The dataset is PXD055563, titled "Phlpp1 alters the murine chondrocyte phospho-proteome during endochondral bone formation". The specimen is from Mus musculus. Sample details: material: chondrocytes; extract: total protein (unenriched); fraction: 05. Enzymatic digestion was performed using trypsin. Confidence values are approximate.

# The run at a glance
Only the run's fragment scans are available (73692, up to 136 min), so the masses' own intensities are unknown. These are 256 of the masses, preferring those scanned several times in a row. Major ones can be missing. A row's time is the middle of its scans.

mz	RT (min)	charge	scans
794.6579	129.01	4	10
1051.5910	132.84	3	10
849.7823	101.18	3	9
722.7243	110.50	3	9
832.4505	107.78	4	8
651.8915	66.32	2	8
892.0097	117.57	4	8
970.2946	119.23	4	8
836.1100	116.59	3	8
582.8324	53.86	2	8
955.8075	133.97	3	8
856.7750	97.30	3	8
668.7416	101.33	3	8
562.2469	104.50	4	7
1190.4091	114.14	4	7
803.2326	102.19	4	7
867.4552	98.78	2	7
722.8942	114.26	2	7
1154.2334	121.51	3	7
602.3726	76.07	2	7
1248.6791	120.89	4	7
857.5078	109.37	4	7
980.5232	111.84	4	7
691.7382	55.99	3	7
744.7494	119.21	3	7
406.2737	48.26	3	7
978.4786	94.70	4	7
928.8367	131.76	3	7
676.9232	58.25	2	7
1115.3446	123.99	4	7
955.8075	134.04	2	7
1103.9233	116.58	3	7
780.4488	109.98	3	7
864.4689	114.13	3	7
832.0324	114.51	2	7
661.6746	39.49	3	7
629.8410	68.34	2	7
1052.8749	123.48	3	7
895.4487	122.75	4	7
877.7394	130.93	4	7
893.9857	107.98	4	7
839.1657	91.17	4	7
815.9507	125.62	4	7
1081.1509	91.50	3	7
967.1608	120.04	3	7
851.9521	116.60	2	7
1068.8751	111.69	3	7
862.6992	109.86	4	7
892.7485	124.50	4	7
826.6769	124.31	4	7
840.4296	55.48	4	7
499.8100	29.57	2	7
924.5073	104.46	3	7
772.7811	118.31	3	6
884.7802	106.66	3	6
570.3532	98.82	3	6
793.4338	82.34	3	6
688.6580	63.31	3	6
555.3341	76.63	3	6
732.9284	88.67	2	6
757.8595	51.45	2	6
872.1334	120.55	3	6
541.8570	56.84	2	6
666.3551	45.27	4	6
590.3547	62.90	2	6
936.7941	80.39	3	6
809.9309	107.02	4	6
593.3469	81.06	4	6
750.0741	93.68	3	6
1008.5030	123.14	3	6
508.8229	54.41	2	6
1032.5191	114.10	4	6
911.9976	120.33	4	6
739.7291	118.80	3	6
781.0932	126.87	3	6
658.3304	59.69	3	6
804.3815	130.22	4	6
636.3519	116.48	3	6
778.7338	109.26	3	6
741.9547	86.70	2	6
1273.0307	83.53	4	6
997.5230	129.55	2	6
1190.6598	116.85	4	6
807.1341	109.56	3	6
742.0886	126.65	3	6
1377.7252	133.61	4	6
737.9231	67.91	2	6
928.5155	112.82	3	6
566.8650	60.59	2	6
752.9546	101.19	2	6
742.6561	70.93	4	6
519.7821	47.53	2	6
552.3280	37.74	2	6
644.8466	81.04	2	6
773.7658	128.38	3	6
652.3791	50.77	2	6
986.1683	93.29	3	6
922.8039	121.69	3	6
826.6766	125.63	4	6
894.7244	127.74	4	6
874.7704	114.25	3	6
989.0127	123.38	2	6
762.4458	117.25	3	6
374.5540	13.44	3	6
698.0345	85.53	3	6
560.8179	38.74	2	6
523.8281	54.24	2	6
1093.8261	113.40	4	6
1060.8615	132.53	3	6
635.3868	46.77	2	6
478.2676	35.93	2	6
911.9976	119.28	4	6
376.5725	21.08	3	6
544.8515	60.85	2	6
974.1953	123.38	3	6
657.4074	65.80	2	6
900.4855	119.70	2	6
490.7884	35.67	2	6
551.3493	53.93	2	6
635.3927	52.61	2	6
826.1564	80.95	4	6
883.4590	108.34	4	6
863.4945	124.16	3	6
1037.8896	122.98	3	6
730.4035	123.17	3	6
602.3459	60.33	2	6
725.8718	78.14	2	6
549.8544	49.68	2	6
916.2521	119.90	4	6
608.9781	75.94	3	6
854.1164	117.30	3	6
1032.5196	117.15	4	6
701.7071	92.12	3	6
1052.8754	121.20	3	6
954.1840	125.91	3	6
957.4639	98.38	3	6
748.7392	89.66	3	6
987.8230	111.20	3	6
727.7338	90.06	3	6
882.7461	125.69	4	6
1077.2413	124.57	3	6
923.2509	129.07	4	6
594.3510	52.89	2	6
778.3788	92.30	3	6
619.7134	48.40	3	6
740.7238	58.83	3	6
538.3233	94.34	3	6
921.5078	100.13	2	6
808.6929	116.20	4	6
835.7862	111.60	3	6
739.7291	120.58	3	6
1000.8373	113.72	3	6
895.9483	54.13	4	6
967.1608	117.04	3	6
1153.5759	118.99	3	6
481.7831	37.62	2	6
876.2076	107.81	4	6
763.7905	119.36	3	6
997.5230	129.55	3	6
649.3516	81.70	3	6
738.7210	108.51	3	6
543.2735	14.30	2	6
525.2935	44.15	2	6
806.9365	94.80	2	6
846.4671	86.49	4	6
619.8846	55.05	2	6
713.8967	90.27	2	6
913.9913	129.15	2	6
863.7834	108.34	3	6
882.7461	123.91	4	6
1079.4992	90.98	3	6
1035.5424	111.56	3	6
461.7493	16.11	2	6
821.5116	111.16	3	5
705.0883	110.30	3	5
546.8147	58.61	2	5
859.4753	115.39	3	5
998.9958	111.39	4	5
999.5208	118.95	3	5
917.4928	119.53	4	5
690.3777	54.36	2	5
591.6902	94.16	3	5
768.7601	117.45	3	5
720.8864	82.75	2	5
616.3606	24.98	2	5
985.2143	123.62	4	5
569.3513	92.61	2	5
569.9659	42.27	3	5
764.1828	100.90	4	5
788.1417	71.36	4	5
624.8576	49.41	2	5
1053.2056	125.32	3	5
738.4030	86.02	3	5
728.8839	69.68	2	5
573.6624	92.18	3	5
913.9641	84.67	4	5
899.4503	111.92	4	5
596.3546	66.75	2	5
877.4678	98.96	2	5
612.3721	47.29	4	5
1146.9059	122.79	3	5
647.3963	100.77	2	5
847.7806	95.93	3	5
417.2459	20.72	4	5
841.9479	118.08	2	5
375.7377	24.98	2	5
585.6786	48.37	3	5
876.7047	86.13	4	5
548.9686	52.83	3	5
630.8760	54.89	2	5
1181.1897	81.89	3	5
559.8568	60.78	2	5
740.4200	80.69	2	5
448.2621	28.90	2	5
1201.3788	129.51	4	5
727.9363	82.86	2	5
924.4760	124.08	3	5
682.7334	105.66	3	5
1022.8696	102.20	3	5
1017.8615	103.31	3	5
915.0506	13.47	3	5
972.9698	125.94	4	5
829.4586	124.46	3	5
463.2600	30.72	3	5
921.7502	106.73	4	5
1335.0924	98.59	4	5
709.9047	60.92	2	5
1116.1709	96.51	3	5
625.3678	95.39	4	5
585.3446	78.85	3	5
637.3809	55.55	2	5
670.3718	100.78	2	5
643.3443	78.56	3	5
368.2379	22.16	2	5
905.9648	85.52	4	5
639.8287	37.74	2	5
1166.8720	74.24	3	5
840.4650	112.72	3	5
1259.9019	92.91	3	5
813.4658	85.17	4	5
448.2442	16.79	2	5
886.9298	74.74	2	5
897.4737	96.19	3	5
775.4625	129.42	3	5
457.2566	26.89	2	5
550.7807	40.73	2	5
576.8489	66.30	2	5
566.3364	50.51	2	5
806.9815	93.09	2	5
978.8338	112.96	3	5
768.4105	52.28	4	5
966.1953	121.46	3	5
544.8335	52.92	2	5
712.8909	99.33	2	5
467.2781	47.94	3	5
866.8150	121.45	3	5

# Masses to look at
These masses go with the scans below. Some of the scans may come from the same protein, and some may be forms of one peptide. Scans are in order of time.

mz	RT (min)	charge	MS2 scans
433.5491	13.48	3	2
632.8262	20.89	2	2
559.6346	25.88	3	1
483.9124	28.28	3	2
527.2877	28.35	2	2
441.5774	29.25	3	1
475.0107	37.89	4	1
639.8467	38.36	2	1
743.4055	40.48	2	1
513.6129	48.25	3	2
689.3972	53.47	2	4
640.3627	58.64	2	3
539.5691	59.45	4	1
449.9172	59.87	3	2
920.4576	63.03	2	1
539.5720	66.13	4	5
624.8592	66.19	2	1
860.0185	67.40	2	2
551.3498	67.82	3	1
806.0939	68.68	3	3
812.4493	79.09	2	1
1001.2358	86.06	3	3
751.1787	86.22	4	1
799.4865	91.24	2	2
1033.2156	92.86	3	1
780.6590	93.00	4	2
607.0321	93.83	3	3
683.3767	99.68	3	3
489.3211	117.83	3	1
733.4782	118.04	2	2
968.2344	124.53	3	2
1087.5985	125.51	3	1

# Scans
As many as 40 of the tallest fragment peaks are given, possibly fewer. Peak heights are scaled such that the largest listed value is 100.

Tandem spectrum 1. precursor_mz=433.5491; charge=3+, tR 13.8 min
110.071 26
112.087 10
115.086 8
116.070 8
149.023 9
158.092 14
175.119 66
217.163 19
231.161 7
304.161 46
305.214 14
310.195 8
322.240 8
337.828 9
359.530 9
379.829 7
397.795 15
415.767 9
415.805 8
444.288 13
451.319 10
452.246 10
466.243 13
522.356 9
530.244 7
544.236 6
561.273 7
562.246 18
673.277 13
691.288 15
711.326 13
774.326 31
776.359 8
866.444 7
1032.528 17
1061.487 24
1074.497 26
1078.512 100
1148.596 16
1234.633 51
Top hit: (+304.21)-RM(+15.99)EEEER
Confidence: high
From: Plectin (Plec, Q9QXS1)
Fragment ions: 112.087: R-17 immonium, 158.092: y1-17, 175.119: y1, 231.161: b1^2, 304.161: y2, 305.214: cleaved tag, 544.236: y4-18, 562.246: y4, 673.277: y5-18, 691.288: y5, 774.326: y6-64

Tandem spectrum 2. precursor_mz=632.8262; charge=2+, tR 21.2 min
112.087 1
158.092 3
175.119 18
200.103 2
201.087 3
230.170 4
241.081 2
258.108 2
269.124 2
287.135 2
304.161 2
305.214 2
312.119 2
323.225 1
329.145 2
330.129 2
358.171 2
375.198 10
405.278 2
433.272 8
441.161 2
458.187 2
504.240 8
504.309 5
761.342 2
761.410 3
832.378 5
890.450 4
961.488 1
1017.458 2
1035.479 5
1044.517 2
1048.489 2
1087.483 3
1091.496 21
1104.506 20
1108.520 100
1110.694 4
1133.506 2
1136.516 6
Top hit: (+304.21)-QAQEEAER
Confidence: high
From: Plectin (Plec, Q9QXS1)
Fragment ions: 112.087: R-17 immonium, 158.092: y1-17, 175.119: y1, 287.135: y2-17, 304.161: y2, 305.214: cleaved tag, 312.119: int EEA-18, 329.145: int AQE, 330.129: int EEA, 358.171: y3-17, 375.198: y3, 405.278: a1, 433.272: b1, 458.187: int AQEE, 504.240: y4, 504.309: b2, 761.342: y6, 761.410: b4, 832.378: y7, 890.450: b5, 961.488: b6

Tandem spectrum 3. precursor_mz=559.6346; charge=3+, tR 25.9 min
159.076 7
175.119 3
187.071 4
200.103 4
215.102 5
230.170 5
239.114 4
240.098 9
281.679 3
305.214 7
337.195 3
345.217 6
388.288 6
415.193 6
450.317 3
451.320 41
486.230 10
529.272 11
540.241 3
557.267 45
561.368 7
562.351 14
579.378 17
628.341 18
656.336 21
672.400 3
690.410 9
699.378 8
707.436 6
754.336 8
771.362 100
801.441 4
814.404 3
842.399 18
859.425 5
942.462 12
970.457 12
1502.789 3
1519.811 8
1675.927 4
Top hit: REEAAVDAQQQK(+304.21)
Confidence: high
From: Plectin (Plec, Q9QXS1)
Fragment ions: 159.076: int DA-28, 187.071: int DA, 200.103: int AQ, 215.102: int VD, 281.679: y2-17^2, 305.214: cleaved tag, 415.193: b3, 451.320: y1, 486.230: b4, 529.272: a5, 540.241: b5-17, 557.267: b5, 561.368: y2-18, 562.351: y2-17, 579.378: y2, 628.341: a6, 656.336: b6, 690.410: y3-17, 707.436: y3, 754.336: b7-17, 771.362: b7, 814.404: a8, 842.399: b8, 942.462: a9, 970.457: b9, 1502.789: y11-18

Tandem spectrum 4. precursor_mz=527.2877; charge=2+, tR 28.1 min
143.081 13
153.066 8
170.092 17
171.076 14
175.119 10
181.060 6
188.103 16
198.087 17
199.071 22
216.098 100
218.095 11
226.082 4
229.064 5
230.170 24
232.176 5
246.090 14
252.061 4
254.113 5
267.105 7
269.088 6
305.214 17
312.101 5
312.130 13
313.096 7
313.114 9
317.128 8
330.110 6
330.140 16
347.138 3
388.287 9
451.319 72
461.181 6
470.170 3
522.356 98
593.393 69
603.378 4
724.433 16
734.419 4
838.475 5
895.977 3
Top hit: NTNMAAK(+304.21)
Confidence: high
From: Plectin (Plec, Q9QXS1)
Fragment ions: 143.081: int AA, 188.103: a2, 198.087: b2-18, 199.071: b2-17, 216.098: b2, 218.095: int NM-28, 246.090: int NM, 305.214: cleaved tag, 312.130: b3-18, 313.114: b3-17, 317.128: int NMA, 330.140: b3, 347.138: int TNM, 451.319: y1, 461.181: b4, 522.356: y2, 593.393: y3, 724.433: y4, 838.475: y5

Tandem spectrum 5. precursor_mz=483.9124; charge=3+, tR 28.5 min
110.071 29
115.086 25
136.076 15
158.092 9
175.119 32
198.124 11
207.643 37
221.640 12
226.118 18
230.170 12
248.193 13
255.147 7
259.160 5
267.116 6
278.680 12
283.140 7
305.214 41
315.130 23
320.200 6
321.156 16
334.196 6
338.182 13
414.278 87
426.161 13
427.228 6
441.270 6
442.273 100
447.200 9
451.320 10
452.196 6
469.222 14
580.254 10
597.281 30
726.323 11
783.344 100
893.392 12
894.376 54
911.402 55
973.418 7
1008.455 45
Top hit: (+304.21)-HPQGEQMYR
Confidence: high
From: Plectin (Plec, Q9QXS1)
Fragment ions: 110.071: H immonium, 136.076: Y immonium, 158.092: y1-17, 175.119: y1, 198.124: int PQ-28, 221.640: b1^2, 226.118: int PQ, 283.140: int PQG, 305.214: cleaved tag, 315.130: int QGE, 321.156: y2-17, 334.196: b3^2, 338.182: y2, 414.278: a1, 427.228: b5^2, 442.273: b1, 447.200: y7-18^2, 452.196: y3-17, 469.222: y3, 580.254: y4-17, 597.281: y4, 726.323: y5, 783.344: y6, 893.392: y7-18, 894.376: y7-17, 911.402: y7, 1008.455: y8

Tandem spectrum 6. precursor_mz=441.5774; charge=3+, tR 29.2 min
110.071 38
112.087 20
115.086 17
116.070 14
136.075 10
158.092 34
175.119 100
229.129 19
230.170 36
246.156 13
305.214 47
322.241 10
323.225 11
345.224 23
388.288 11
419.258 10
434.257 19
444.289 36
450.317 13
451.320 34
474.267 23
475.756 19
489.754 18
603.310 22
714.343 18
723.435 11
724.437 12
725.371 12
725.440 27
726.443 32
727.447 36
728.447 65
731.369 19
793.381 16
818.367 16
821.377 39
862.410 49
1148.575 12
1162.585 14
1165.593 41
Top hit: (+304.21)-RMQEEVAR
Confidence: high
From: Plectin (Plec, Q9QXS1)
Fragment ions: 112.087: R-17 immonium, 158.092: y1-17, 175.119: y1, 229.129: y2-17, 246.156: y2, 305.214: cleaved tag, 345.224: y3, 474.267: y4, 489.754: b5^2, 603.310: y5, 714.343: y6-17, 731.369: y6, 862.410: y7

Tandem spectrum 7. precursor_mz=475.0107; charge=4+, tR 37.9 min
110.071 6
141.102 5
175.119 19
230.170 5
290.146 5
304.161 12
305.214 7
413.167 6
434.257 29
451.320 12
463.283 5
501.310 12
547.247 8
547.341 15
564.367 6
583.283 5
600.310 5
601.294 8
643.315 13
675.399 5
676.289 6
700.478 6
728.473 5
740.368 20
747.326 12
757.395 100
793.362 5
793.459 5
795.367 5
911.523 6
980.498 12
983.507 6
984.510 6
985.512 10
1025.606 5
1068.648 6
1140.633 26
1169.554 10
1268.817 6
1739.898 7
Top hit: (+304.21)-RGPLPAEDPAREER
Confidence: fairly high
From: Plectin (Plec, Q9QXS1)
Fragment ions: 175.119: y1, 304.161: y2, 305.214: cleaved tag, 413.167: int PAED, 501.310: b2-17, 583.283: int PAREE, 643.315: y5-17, 700.478: a4, 728.473: b4, 740.368: y6-17, 757.395: y6, 1025.606: b7, 1140.633: b8, 1169.554: y10

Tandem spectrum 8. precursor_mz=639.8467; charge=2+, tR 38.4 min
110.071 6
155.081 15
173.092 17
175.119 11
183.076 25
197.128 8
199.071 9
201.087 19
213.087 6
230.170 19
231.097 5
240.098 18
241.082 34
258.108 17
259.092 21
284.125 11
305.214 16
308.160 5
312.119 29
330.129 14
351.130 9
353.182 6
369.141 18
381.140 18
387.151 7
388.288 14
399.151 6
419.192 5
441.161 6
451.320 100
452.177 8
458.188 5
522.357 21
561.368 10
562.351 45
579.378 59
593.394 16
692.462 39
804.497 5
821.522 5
Top hit: EAEEQLQK(+304.21)
Confidence: high
From: Plectin (Plec, Q9QXS1)
Fragment ions: 173.092: a2, 183.076: b2-18, 201.087: b2, 231.097: int EE-28, 240.098: int EQ-18, 241.082: int EE-18, 258.108: int EQ, 259.092: int EE, 305.214: cleaved tag, 312.119: b3-18, 330.129: b3, 369.141: int EEQ-18, 387.151: int EEQ, 441.161: b4-18, 451.320: y1, 458.188: int AEEQ, 561.368: y2-18, 562.351: y2-17, 579.378: y2, 692.462: y3

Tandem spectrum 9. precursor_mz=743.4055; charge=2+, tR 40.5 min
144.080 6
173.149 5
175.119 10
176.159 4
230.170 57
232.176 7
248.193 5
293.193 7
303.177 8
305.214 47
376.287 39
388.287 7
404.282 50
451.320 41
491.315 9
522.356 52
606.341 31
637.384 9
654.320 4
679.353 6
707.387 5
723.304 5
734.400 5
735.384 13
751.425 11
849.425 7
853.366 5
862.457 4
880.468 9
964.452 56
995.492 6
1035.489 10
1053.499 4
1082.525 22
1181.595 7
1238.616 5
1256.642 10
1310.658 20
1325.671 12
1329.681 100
Top hit: (+304.21)-VSGGEDDAK(+304.21)
Confidence: very low
Lower-ranked matches: (+304.21)-VSGGEDADK(+304.21) (very low)
Two adjacent residues could be the other way round.
Fragment ions, taking the likeliest candidate: 305.214: cleaved tag, 376.287: a1, 404.282: b1, 451.320: y1, 491.315: b2, 522.356: y2, 637.384: y3, 734.400: b5, 735.384: y4-17, 849.425: b6, 964.452: b7, 995.492: y7, 1035.489: b8, 1082.525: y8

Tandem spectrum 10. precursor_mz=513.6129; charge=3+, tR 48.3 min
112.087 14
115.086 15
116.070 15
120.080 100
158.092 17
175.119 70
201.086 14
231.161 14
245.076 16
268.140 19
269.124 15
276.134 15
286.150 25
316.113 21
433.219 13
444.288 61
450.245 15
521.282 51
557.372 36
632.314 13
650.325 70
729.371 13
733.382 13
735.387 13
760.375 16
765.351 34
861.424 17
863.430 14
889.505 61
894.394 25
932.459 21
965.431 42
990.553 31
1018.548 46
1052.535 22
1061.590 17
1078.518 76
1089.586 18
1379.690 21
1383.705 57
Top hit: (+304.21)-RLAEDEAFQR
Confidence: high
From: Plectin (Plec, Q9QXS1)
Fragment ions: 112.087: R-17 immonium, 120.080: F immonium, 158.092: y1-17, 175.119: y1, 201.086: int AE, 231.161: b1^2, 245.076: int ED, 276.134: int FQ, 286.150: y2-17, 316.113: int AED, 433.219: y3-17, 450.245: y3, 521.282: y4, 557.372: b2-17, 632.314: y5-18, 650.325: y5, 765.351: y6, 889.505: b5, 894.394: y7, 965.431: y8, 990.553: a6, 1018.548: b6, 1061.590: a7, 1078.518: y9, 1089.586: b7

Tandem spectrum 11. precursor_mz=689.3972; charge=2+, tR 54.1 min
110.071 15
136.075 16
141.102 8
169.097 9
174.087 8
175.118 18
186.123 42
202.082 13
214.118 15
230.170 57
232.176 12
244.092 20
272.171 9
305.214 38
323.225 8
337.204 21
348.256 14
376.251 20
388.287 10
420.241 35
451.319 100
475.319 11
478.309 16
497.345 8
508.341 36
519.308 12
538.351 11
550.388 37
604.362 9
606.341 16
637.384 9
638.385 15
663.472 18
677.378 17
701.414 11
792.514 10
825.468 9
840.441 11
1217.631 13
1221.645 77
Top hit: (+304.21)-DVSAYSK(+304.21)
Confidence: high
From: Plectin (Plec, Q9QXS1)
Fragment ions: 136.075: Y immonium, 305.214: cleaved tag, 420.241: b1, 451.319: y1, 519.308: b2, 538.351: y2, 606.341: b3, 677.378: b4, 701.414: y3, 840.441: b5

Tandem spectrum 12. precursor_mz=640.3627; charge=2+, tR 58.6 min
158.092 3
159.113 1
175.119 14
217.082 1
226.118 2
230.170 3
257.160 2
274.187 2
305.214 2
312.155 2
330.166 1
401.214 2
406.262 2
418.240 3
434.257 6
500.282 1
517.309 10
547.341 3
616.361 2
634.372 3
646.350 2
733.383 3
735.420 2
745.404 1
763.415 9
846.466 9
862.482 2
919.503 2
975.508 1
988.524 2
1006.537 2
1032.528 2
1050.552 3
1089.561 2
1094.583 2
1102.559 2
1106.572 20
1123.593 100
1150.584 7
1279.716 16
Top hit: (+304.21)-ELSEVGSVR
Confidence: high
From: Plectin (Plec, Q9QXS1)
Fragment ions: 158.092: y1-17, 175.119: y1, 257.160: y2-17, 274.187: y2, 305.214: cleaved tag, 312.155: int LSE-18, 330.166: int LSE, 401.214: y4-17, 406.262: a1, 418.240: y4, 434.257: b1, 500.282: y5-17, 517.309: y5, 547.341: b2, 616.361: b3-18, 634.372: b3, 646.350: y6, 733.383: y7, 735.420: a4, 745.404: b4-18, 763.415: b4, 846.466: y8, 862.482: b5, 919.503: b6, 988.524: b7-18, 1006.537: b7, 1279.716: prec

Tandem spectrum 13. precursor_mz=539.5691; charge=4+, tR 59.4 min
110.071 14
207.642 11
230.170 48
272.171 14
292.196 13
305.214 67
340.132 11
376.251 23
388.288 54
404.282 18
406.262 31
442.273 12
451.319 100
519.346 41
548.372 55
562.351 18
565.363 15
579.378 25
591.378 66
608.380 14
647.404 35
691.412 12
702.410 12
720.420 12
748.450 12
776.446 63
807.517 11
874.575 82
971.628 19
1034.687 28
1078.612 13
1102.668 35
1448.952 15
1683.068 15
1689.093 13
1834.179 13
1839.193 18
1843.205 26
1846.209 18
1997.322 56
Top hit: (+304.21)-HK(+304.21)PMLIDM(+15.99)NK(+304.21)
Confidence: high
From: Plectin (Plec, Q9QXS1)
Fragment ions: 110.071: H immonium, 292.196: b2^3, 305.214: cleaved tag, 442.273: b1, 451.319: y1, 565.363: y2, 608.380: b5^2, 874.575: b2, 971.628: b3, 1102.668: b4

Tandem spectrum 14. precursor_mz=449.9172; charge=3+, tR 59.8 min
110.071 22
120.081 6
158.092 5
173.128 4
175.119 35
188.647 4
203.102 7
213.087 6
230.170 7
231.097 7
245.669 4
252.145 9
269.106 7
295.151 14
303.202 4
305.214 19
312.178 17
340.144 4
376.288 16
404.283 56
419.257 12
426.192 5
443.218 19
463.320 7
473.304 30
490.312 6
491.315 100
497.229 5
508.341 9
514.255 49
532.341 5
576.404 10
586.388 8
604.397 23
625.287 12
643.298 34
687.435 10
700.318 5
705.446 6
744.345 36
Top hit: (+304.21)-VSITEAMHR
Confidence: high
From: Plectin (Plec, Q9QXS1)
Fragment ions: 110.071: H immonium, 158.092: y1-17, 175.119: y1, 203.102: int TE-28, 213.087: int TE-18, 231.097: int TE, 269.106: int MH, 295.151: y2-17, 305.214: cleaved tag, 312.178: y2, 340.144: int AMH, 376.288: a1, 404.283: b1, 426.192: y3-17, 443.218: y3, 463.320: a2, 473.304: b2-18, 491.315: b2, 497.229: y4-17, 514.255: y4, 576.404: a3, 586.388: b3-18, 604.397: b3, 625.287: y5-18, 643.298: y5, 687.435: b4-18, 705.446: b4, 744.345: y6

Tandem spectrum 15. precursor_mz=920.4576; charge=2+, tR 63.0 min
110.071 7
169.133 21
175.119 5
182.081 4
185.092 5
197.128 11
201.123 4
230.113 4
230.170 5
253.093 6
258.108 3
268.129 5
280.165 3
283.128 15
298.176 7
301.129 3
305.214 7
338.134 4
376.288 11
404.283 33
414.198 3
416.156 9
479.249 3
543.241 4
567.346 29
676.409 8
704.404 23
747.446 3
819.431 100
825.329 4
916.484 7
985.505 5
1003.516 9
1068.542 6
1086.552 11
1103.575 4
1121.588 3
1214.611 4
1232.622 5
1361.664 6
Top hit: (+304.21)-VYHDPSTQEPVTY
Confidence: high
From: Plectin (Plec, Q9QXS1)
Fragment ions: 110.071: H immonium, 169.133: int PV-28, 182.081: y1, 185.092: int PS, 197.128: int PV, 201.123: int VT, 230.113: int TQ, 253.093: int HD, 258.108: int QE, 280.165: int PVT-18, 283.128: y2, 298.176: int PVT, 301.129: int YH, 305.214: cleaved tag, 376.288: a1, 404.283: b1, 414.198: int PSTQ, 416.156: int YHD, 479.249: y4, 543.241: int PSTQE, 567.346: b2, 676.409: a3, 704.404: b3, 819.431: b4, 916.484: b5, 985.505: b6-18, 1003.516: b6, 1086.552: b7-18, 1214.611: b8-18, 1232.622: b8, 1361.664: b9

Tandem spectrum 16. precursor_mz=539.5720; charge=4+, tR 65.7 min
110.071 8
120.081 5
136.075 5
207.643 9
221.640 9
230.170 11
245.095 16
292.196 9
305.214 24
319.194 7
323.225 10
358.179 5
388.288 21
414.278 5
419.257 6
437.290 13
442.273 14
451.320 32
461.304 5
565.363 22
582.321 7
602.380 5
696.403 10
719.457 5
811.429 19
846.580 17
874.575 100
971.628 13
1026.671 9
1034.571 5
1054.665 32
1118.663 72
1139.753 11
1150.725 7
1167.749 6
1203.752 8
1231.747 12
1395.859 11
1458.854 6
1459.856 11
The same precursor as scan 13, but 6 min later. A modification may sit on another residue here, which would move the fragments between the two sites. The peaks in common include that scan's b1, b2, b2^3, b3, y1 and y2.
Top hit: (+304.21)-HK(+304.21)PM(+15.99)LIDMNK(+304.21)
Confidence: low
Lower-ranked matches: (+304.21)-HK(+304.21)P(+15.99)MLIDMNK(+304.21) (very low)
The fragments leave the site open.
From: Plectin (Plec, Q9QXS1)
Fragment ions, taking the likeliest candidate: 110.071: H immonium, 221.640: b1^2, 245.095: int PM(+15.99), 292.196: b2^3, 305.214: cleaved tag, 358.179: int PM(+15.99)L, 414.278: a1, 442.273: b1, 451.320: y1, 565.363: y2, 696.403: y3, 811.429: y4, 846.580: a2, 874.575: b2, 971.628: b3, 1054.665: b4-64, 1118.663: b4, 1167.749: b5-64, 1203.752: a5, 1231.747: b5, 1395.859: b7-64, 1459.856: b7

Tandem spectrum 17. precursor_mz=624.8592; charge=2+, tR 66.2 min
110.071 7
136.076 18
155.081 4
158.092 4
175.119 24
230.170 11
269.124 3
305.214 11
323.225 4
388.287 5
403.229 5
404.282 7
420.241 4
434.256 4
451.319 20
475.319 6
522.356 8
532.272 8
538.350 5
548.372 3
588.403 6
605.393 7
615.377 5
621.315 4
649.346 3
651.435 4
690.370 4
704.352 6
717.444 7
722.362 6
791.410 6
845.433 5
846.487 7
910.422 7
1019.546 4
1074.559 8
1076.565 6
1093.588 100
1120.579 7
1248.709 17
Top hit: (+304.21)-VALEEVER
Confidence: high
From: Plectin (Plec, Q9QXS1)
Fragment ions: 158.092: y1-17, 175.119: y1, 305.214: cleaved tag, 403.229: y3, 404.282: b1, 475.319: b2, 532.272: y4, 588.403: b3, 717.444: b4, 845.433: y7, 846.487: b5, 1248.709: prec

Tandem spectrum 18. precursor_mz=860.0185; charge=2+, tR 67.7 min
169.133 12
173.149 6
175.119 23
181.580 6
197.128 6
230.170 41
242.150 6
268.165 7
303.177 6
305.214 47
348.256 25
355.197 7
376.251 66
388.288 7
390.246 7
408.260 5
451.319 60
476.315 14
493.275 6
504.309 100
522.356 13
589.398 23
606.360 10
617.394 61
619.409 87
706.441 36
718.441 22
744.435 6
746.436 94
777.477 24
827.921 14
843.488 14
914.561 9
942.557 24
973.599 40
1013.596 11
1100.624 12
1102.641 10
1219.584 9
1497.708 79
Top hit: (+304.21)-AQLEPVASPAK(+304.21)
Confidence: high
From: Plectin (Plec, Q9QXS1)
Fragment ions: 169.133: int PV-28, 197.128: int PV, 242.150: int QL, 268.165: int PVA, 305.214: cleaved tag, 348.256: a1, 355.197: int PVAS, 376.251: b1, 451.319: y1, 476.315: a2, 504.309: b2, 522.356: y2, 589.398: a3, 617.394: b3, 619.409: y3, 706.441: y4, 718.441: a4, 746.436: b4, 777.477: y5, 843.488: b5, 914.561: a6, 942.557: b6, 973.599: y7, 1013.596: b7, 1100.624: b8, 1102.641: y8

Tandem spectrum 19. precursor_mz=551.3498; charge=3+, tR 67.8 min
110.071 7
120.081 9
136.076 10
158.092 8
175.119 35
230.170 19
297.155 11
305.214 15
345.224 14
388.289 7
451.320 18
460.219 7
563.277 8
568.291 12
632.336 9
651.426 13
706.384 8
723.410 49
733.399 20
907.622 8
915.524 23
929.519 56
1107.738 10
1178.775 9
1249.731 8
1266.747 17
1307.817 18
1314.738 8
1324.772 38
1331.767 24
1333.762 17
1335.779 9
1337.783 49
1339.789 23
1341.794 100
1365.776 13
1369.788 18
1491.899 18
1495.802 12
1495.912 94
Top hit: (+304.21)-K(+304.21)GLLSAEVAR
Confidence: high
From: Plectin (Plec, Q9QXS1)
Fragment ions: 158.092: y1-17, 175.119: y1, 305.214: cleaved tag, 345.224: y3, 632.336: y6, 907.622: b3, 915.524: y9, 1107.738: b5, 1178.775: b6, 1307.817: b7

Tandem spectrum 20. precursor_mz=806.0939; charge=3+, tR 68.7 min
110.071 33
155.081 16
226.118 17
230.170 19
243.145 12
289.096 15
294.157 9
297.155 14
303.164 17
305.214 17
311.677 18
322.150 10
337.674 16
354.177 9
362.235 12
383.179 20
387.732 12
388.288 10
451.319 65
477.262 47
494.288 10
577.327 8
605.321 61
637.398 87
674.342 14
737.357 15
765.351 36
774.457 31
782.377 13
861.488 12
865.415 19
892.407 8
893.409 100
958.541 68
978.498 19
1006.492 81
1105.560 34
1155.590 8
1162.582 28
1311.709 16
Top hit: (+304.21)-GDQC(+57.02)QLVGPAQPSHWK(+304.21)
Confidence: high
From: Plectin (Plec, Q9QXS1)
Fragment ions: 110.071: H immonium, 155.081: int GP, 226.118: int QP, 289.096: int QC(+57.02), 297.155: int PAQ, 305.214: cleaved tag, 322.150: int PSH, 354.177: int GPAQ, 362.235: b1, 387.732: y3^2, 451.319: y1, 477.262: b2, 577.327: a3, 605.321: b3, 637.398: y2, 737.357: a4, 765.351: b4, 774.457: y3, 861.488: y4, 865.415: a5, 893.409: b5, 958.541: y5, 978.498: a6, 1006.492: b6, 1105.560: b7, 1162.582: b8, 1311.709: y9

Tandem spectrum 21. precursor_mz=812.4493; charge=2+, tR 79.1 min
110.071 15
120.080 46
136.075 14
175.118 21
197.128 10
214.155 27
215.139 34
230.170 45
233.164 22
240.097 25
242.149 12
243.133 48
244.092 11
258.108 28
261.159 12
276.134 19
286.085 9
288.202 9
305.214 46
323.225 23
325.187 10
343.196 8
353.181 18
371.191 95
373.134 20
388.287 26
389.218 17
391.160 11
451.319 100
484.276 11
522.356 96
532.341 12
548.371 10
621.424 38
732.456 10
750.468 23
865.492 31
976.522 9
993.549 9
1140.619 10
Top hit: LEQLFQDEVAK(+304.21)
Confidence: high
From: Plectin (Plec, Q9QXS1)
Fragment ions: 120.080: F immonium, 214.155: int QL-28, 215.139: a2, 233.164: int LF-28, 240.097: int EQ-18, 242.149: int QL, 243.133: b2, 244.092: int QD, 258.108: int EQ, 261.159: int LF, 276.134: int FQ, 305.214: cleaved tag, 343.196: a3, 353.181: b3-18, 371.191: b3, 373.134: int QDE, 389.218: int QLF, 391.160: int FQD, 451.319: y1, 484.276: b4, 522.356: y2, 621.424: y3, 732.456: y4-18, 750.468: y4, 865.492: y5, 976.522: y6-17, 993.549: y6, 1140.619: y7

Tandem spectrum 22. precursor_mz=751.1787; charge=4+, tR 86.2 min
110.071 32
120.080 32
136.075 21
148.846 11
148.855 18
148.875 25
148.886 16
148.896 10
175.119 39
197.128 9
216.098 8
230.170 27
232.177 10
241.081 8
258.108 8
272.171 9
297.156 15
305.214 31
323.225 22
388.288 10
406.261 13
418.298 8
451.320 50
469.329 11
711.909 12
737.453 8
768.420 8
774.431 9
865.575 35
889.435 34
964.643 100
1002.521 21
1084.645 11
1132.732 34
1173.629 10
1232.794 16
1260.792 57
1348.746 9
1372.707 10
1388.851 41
Top hit: (+304.21)-QK(+304.21)VPAQQLQEAGILSQEELQR
Confidence: fairly high
From: Plectin (Plec, Q9QXS1)
Fragment ions: 175.119: y1, 197.128: int VP, 216.098: int SQ, 258.108: int QE, 297.156: int PAQ, 305.214: cleaved tag, 865.575: b2, 889.435: y7, 964.643: b3, 1002.521: y8, 1132.732: b5, 1232.794: a6, 1260.792: b6, 1372.707: y12, 1388.851: b7

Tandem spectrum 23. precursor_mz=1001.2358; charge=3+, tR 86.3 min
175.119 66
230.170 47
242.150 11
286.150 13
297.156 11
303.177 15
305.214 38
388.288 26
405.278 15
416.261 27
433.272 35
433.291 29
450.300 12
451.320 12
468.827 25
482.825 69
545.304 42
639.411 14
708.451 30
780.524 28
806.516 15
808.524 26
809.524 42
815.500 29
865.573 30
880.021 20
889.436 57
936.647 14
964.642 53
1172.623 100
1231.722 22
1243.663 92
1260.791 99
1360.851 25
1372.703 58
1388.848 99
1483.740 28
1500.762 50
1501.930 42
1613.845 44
Same neutral mass as scan 22, at another charge and at about the same time. Recurring here: that scan's b2, b3, b6, b7, y1, y7 and y12.
Top hit: (+304.21)-QK(+304.21)VPAQQLQEAGILSQEELQR
Confidence: high
From: Plectin (Plec, Q9QXS1)
Fragment ions: 175.119: y1, 242.150: int QL, 286.150: y2-17, 297.156: int PAQ, 303.177: y2, 305.214: cleaved tag, 405.278: a1, 416.261: y3, 433.272: b1, 433.291: b2^2, 482.825: b3^2, 545.304: y4, 815.500: b9^2, 865.573: b2, 880.021: b10^2, 889.436: y7, 936.647: a3, 964.642: b3, 1172.623: y10, 1243.663: y11, 1260.791: b6, 1360.851: a7, 1372.703: y12, 1388.848: b7, 1483.740: y13-17, 1500.762: y13, 1501.930: b8, 1613.845: y14

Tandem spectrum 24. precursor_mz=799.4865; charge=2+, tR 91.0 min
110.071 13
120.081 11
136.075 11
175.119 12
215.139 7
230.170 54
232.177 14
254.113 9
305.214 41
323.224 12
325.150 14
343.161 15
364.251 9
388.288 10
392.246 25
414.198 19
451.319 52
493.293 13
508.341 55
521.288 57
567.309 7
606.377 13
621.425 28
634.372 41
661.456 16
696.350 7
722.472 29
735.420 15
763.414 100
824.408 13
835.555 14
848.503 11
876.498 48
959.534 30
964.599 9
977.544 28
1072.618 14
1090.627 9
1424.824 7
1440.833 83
Top hit: (+304.21)-SELELTLGK(+304.21)
Confidence: high
From: Plectin (Plec, Q9QXS1)
Fragment ions: 215.139: int LT, 305.214: cleaved tag, 364.251: a1, 392.246: b1, 451.319: y1, 493.293: a2, 508.341: y2, 521.288: b2, 606.377: a3, 621.425: y3, 634.372: b3, 722.472: y4, 735.420: a4, 763.414: b4, 835.555: y5, 848.503: a5, 876.498: b5, 959.534: b6-18, 964.599: y6, 977.544: b6, 1072.618: b7-18, 1090.627: b7

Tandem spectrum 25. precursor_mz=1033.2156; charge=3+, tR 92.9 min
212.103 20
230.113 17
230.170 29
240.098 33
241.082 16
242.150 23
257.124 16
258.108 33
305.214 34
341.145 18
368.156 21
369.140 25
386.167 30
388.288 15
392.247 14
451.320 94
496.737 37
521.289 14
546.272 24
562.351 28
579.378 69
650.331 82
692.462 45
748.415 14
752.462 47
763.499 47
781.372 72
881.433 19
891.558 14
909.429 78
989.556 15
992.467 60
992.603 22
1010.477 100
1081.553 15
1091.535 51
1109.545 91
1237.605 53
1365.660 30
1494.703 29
Top hit: (+304.21)-SEEMQTVQQEQILQETQALQK(+304.21)
Confidence: high
From: Plectin (Plec, Q9QXS1)
Fragment ions: 212.103: int QT-18, 230.113: int QT, 240.098: int QE-18, 242.150: int QI, 257.124: int QQ, 258.108: int QE, 305.214: cleaved tag, 368.156: int QQE-18, 386.167: int QQE, 392.247: b1, 451.320: y1, 521.289: b2, 562.351: y2-17, 579.378: y2, 650.331: b3, 692.462: y3, 763.499: y4, 781.372: b4, 881.433: a5, 891.558: y5, 909.429: b5, 992.467: b6-18, 992.603: y6, 1010.477: b6, 1081.553: a7, 1091.535: b7-18, 1109.545: b7, 1237.605: b8, 1365.660: b9, 1494.703: b10

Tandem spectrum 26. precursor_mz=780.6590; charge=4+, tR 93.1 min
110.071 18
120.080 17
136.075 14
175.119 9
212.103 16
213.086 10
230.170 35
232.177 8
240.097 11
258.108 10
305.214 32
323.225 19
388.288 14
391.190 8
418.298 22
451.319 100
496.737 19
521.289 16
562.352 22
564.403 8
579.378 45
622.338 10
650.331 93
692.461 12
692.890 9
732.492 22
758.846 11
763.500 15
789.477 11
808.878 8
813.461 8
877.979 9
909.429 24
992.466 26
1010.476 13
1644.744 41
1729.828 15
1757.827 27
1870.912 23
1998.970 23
Compared with scan 25, this peptide measures about 21.98 Da heavier. Shared peaks include scan 25's b2, b3, b5, b6, y1, y2, y3 and y4.
Top hit: (+304.21)-SEEMQTVQQEQILQETQALQK(+304.21), carrying a sodium ion in place of a proton (+21.982 Da) at an undetermined site
Confidence: fairly high
From: Plectin (Plec, Q9QXS1)
Fragment ions: 240.097: int QE-18, 258.108: int QE, 305.214: cleaved tag, 451.319: y1, 521.289: b2, 562.352: y2-17, 579.378: y2, 622.338: a3, 650.331: b3, 692.461: y3, 763.500: y4, 877.979: y12^2, 909.429: b5, 992.466: b6-18, 1010.476: b6, 1644.744: b11, 1729.828: a12, 1757.827: b12, 1870.912: b13, 1998.970: b14

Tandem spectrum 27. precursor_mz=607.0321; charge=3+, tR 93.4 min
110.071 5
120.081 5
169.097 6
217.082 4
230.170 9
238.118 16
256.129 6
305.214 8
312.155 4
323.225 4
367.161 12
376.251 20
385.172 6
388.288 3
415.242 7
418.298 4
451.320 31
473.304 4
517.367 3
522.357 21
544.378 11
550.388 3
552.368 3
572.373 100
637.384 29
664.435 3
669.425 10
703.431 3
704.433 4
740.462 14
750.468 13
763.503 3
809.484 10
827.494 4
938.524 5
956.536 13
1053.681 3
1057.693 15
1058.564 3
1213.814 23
Top hit: (+304.21)-APVPASELLDAK(+304.21)
Confidence: high
From: Plectin (Plec, Q9QXS1)
Fragment ions: 169.097: int PA, 217.082: int SE, 238.118: int PAS-18, 256.129: int PAS, 305.214: cleaved tag, 376.251: b1, 385.172: int PASE, 451.320: y1, 473.304: b2, 522.357: y2, 544.378: a3, 572.373: b3, 637.384: y3, 669.425: b4, 740.462: b5, 750.468: y4, 809.484: b6-18, 827.494: b6, 938.524: b7-18, 956.536: b7

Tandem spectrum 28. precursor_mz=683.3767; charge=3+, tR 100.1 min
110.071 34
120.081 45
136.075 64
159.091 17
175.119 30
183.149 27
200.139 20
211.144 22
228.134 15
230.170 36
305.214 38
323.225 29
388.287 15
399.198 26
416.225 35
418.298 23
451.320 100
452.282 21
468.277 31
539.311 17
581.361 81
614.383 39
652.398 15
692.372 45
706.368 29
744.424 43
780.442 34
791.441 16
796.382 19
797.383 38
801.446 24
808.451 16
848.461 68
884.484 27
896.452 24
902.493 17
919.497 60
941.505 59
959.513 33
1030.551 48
Top hit: (+304.21)-YLYGTGAVAGVYLPGSR
Confidence: high
From: Plectin (Plec, Q9QXS1)
Fragment ions: 136.075: Y immonium, 175.119: y1, 183.149: int LP-28, 211.144: int LP, 228.134: int GAV, 305.214: cleaved tag, 399.198: y4-17, 416.225: y4, 468.277: b1, 581.361: b2, 692.372: y6, 744.424: b3, 791.441: y7, 801.446: b4, 848.461: y8, 884.484: b5-18, 902.493: b5, 919.497: y9, 941.505: b6-18, 959.513: b6, 1030.551: b7

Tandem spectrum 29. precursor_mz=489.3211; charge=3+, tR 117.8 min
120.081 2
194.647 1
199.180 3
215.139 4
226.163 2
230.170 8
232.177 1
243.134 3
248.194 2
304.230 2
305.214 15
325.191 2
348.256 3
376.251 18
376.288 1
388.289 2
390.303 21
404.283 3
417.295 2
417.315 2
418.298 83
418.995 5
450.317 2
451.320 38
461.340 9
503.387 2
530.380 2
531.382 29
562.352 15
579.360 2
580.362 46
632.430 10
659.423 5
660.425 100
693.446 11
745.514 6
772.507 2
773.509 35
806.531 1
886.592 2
Top hit: (+304.21)-IIEIIEK(+304.21)
Confidence: very low
Lower-ranked matches: (+304.21)-LIELLEK(+304.21) (very low); (+304.21)-LLELLEK(+304.21) (very low); (+304.21)-LIEILEK(+304.21) (very low)
I/L variants: identical fragment masses.
From: Plectin (Plec, Q9QXS1) (or a close relative)
Fragment ions, taking the likeliest candidate: 215.139: int IE-28, 226.163: y1^2, 243.134: int IE, 305.214: cleaved tag, 390.303: a1, 418.298: b1, 451.320: y1, 503.387: a2, 531.382: b2, 562.352: y2-18, 580.362: y2, 632.430: a3, 660.425: b3, 693.446: y3, 745.514: a4, 773.509: b4, 806.531: y4, 886.592: b5

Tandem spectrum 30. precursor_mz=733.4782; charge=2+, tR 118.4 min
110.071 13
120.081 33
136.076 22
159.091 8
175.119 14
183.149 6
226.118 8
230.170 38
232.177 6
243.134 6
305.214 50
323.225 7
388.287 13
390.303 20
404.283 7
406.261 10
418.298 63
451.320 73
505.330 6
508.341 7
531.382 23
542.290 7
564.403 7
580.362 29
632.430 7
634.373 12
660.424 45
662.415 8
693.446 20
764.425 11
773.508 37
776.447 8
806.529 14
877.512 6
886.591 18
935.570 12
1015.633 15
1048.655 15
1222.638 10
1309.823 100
Top hit: (+304.21)-IIEIIEK(+304.21)
Confidence: very low
Lower-ranked matches: (+304.21)-LIELLEK(+304.21) (very low); (+304.21)-LLELLEK(+304.21) (very low); (+304.21)-LIEILEK(+304.21) (very low)
I/L variants: identical fragment masses.
From: Plectin (Plec, Q9QXS1) (or a close relative)
Fragment ions, taking the likeliest candidate: 243.134: int IE, 305.214: cleaved tag, 390.303: a1, 418.298: b1, 451.320: y1, 531.382: b2, 580.362: y2, 632.430: a3, 660.424: b3, 693.446: y3, 773.508: b4, 806.529: y4, 886.591: b5, 935.570: y5, 1015.633: b6, 1048.655: y6

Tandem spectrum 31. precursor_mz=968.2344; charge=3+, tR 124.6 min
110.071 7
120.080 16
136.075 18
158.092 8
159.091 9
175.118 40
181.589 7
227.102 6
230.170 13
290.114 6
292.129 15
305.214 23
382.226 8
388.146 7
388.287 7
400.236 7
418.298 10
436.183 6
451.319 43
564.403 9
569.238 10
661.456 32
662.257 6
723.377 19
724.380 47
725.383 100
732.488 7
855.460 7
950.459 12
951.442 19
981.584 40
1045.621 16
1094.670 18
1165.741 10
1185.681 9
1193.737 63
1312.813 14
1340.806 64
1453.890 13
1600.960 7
Top hit: (+304.21)-K(+304.21)EDLVFIFWAPESAPLK(+304.21)
Confidence: high
From: Cofilin-2 (Cfl2, P45591)
Fragment ions: 120.080: F immonium, 159.091: W immonium, 227.102: int PE, 305.214: cleaved tag, 451.319: y1, 564.403: y2, 661.456: y3, 732.488: y4, 981.584: b3, 1045.621: y7, 1094.670: b4, 1165.741: a5, 1193.737: b5, 1312.813: a6, 1340.806: b6, 1453.890: b7, 1600.960: b8

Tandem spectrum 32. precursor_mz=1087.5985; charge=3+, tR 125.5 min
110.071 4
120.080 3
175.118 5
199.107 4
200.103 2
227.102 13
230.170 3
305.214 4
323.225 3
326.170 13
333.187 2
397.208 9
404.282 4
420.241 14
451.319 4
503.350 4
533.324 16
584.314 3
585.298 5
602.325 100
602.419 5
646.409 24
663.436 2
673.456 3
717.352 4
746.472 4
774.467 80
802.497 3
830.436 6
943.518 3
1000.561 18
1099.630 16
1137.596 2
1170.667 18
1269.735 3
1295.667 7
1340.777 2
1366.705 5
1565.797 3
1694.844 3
Top hit: (+304.21)-DLLQPEVAVALLEAQAGTGHIIDPATSAR
Confidence: high
From: Plectin (Plec, Q9QXS1)
Fragment ions: 110.071: H immonium, 175.118: y1, 199.107: int PE-28, 200.103: int AQ, 227.102: int PE, 305.214: cleaved tag, 326.170: int PEV, 333.187: y3, 397.208: int PEVA, 420.241: b1, 533.324: b2, 584.314: y6-18, 585.298: y6-17, 602.325: y6, 646.409: b3, 717.352: y7, 746.472: a4, 774.467: b4, 830.436: y8, 943.518: y9, 1000.561: b6, 1099.630: b7, 1137.596: y11, 1170.667: b8, 1269.735: b9, 1295.667: y13, 1340.777: b10, 1366.705: y14, 1565.797: y16, 1694.844: y17

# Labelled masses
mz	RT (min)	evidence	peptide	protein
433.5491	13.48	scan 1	(+304.21)-RM(+15.99)EEEER	Plec
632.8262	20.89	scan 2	(+304.21)-QAQEEAER	Plec
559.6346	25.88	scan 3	REEAAVDAQQQK(+304.21)	Plec
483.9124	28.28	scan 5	(+304.21)-HPQGEQMYR	Plec
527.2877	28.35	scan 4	NTNMAAK(+304.21)	Plec
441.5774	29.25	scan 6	(+304.21)-RMQEEVAR	Plec
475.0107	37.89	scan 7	(+304.21)-RGPLPAEDPAREER	Plec
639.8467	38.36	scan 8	EAEEQLQK(+304.21)	Plec
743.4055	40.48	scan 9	(+304.21)-VSGGEDDAK(+304.21) (only a guess)	-
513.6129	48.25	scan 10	(+304.21)-RLAEDEAFQR	Plec
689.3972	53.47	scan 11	(+304.21)-DVSAYSK(+304.21)	Plec
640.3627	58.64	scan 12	(+304.21)-ELSEVGSVR	Plec
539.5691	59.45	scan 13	(+304.21)-HK(+304.21)PMLIDM(+15.99)NK(+304.21)	Plec
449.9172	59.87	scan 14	(+304.21)-VSITEAMHR	Plec
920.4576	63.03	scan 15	(+304.21)-VYHDPSTQEPVTY	Plec
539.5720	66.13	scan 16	(+304.21)-HK(+304.21)PM(+15.99)LIDMNK(+304.21) (site uncertain)	Plec
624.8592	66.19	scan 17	(+304.21)-VALEEVER	Plec
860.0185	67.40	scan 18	(+304.21)-AQLEPVASPAK(+304.21)	Plec
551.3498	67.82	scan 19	(+304.21)-K(+304.21)GLLSAEVAR	Plec
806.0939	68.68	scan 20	(+304.21)-GDQC(+57.02)QLVGPAQPSHWK(+304.21)	Plec
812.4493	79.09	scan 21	LEQLFQDEVAK(+304.21)	Plec
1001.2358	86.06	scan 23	(+304.21)-QK(+304.21)VPAQQLQEAGILSQEELQR	Plec
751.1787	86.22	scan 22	(+304.21)-QK(+304.21)VPAQQLQEAGILSQEELQR	Plec
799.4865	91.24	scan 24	(+304.21)-SELELTLGK(+304.21)	Plec
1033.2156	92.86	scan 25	(+304.21)-SEEMQTVQQEQILQETQALQK(+304.21)	Plec
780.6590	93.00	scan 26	(+304.21)-SEEMQTVQQEQILQETQALQK(+304.21) with a sodium ion in place of a proton (+21.982 Da) (unlocalised)	Plec
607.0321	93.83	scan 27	(+304.21)-APVPASELLDAK(+304.21)	Plec
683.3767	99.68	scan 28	(+304.21)-YLYGTGAVAGVYLPGSR	Plec
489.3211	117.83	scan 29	(+304.21)-IIEIIEK(+304.21) (I or L uncertain)	Plec (or a close relative)
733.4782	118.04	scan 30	(+304.21)-IIEIIEK(+304.21) (I or L uncertain)	Plec (or a close relative)
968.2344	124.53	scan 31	(+304.21)-K(+304.21)EDLVFIFWAPESAPLK(+304.21)	Cfl2
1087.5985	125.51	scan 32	(+304.21)-DLLQPEVAVALLEAQAGTGHIIDPATSAR	Plec

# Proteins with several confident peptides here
- Scans 1, 2, 3, 4, 5, 6, 7, 8, 10, 11, 12, 13, 14, 15, 16, 17, 18, 19, 20, 21, 22, 23, 24, 25, 26, 27, 28, 29, 30 and 32: 26 peptides of Plectin (Plec, Q9QXS1). These scans cover residues 130-143, 348-357, 612-620, 793-799, 878-885, 970-985, 1210-1218, 1436-1446, 1488-1494, 1541-1560, 1636-1643, 2013-2022, 2151-2158, 2618-2638, 2661-2671, 2795-2815, 3191-3219, 3324-3336, 3454-3465, 3484-3492, 3766-3772, 3829-3845, 3856-3865, 4436-4444 and 4571-4577 of its 4691 residues. 1 of the peptides could also come from a close relative.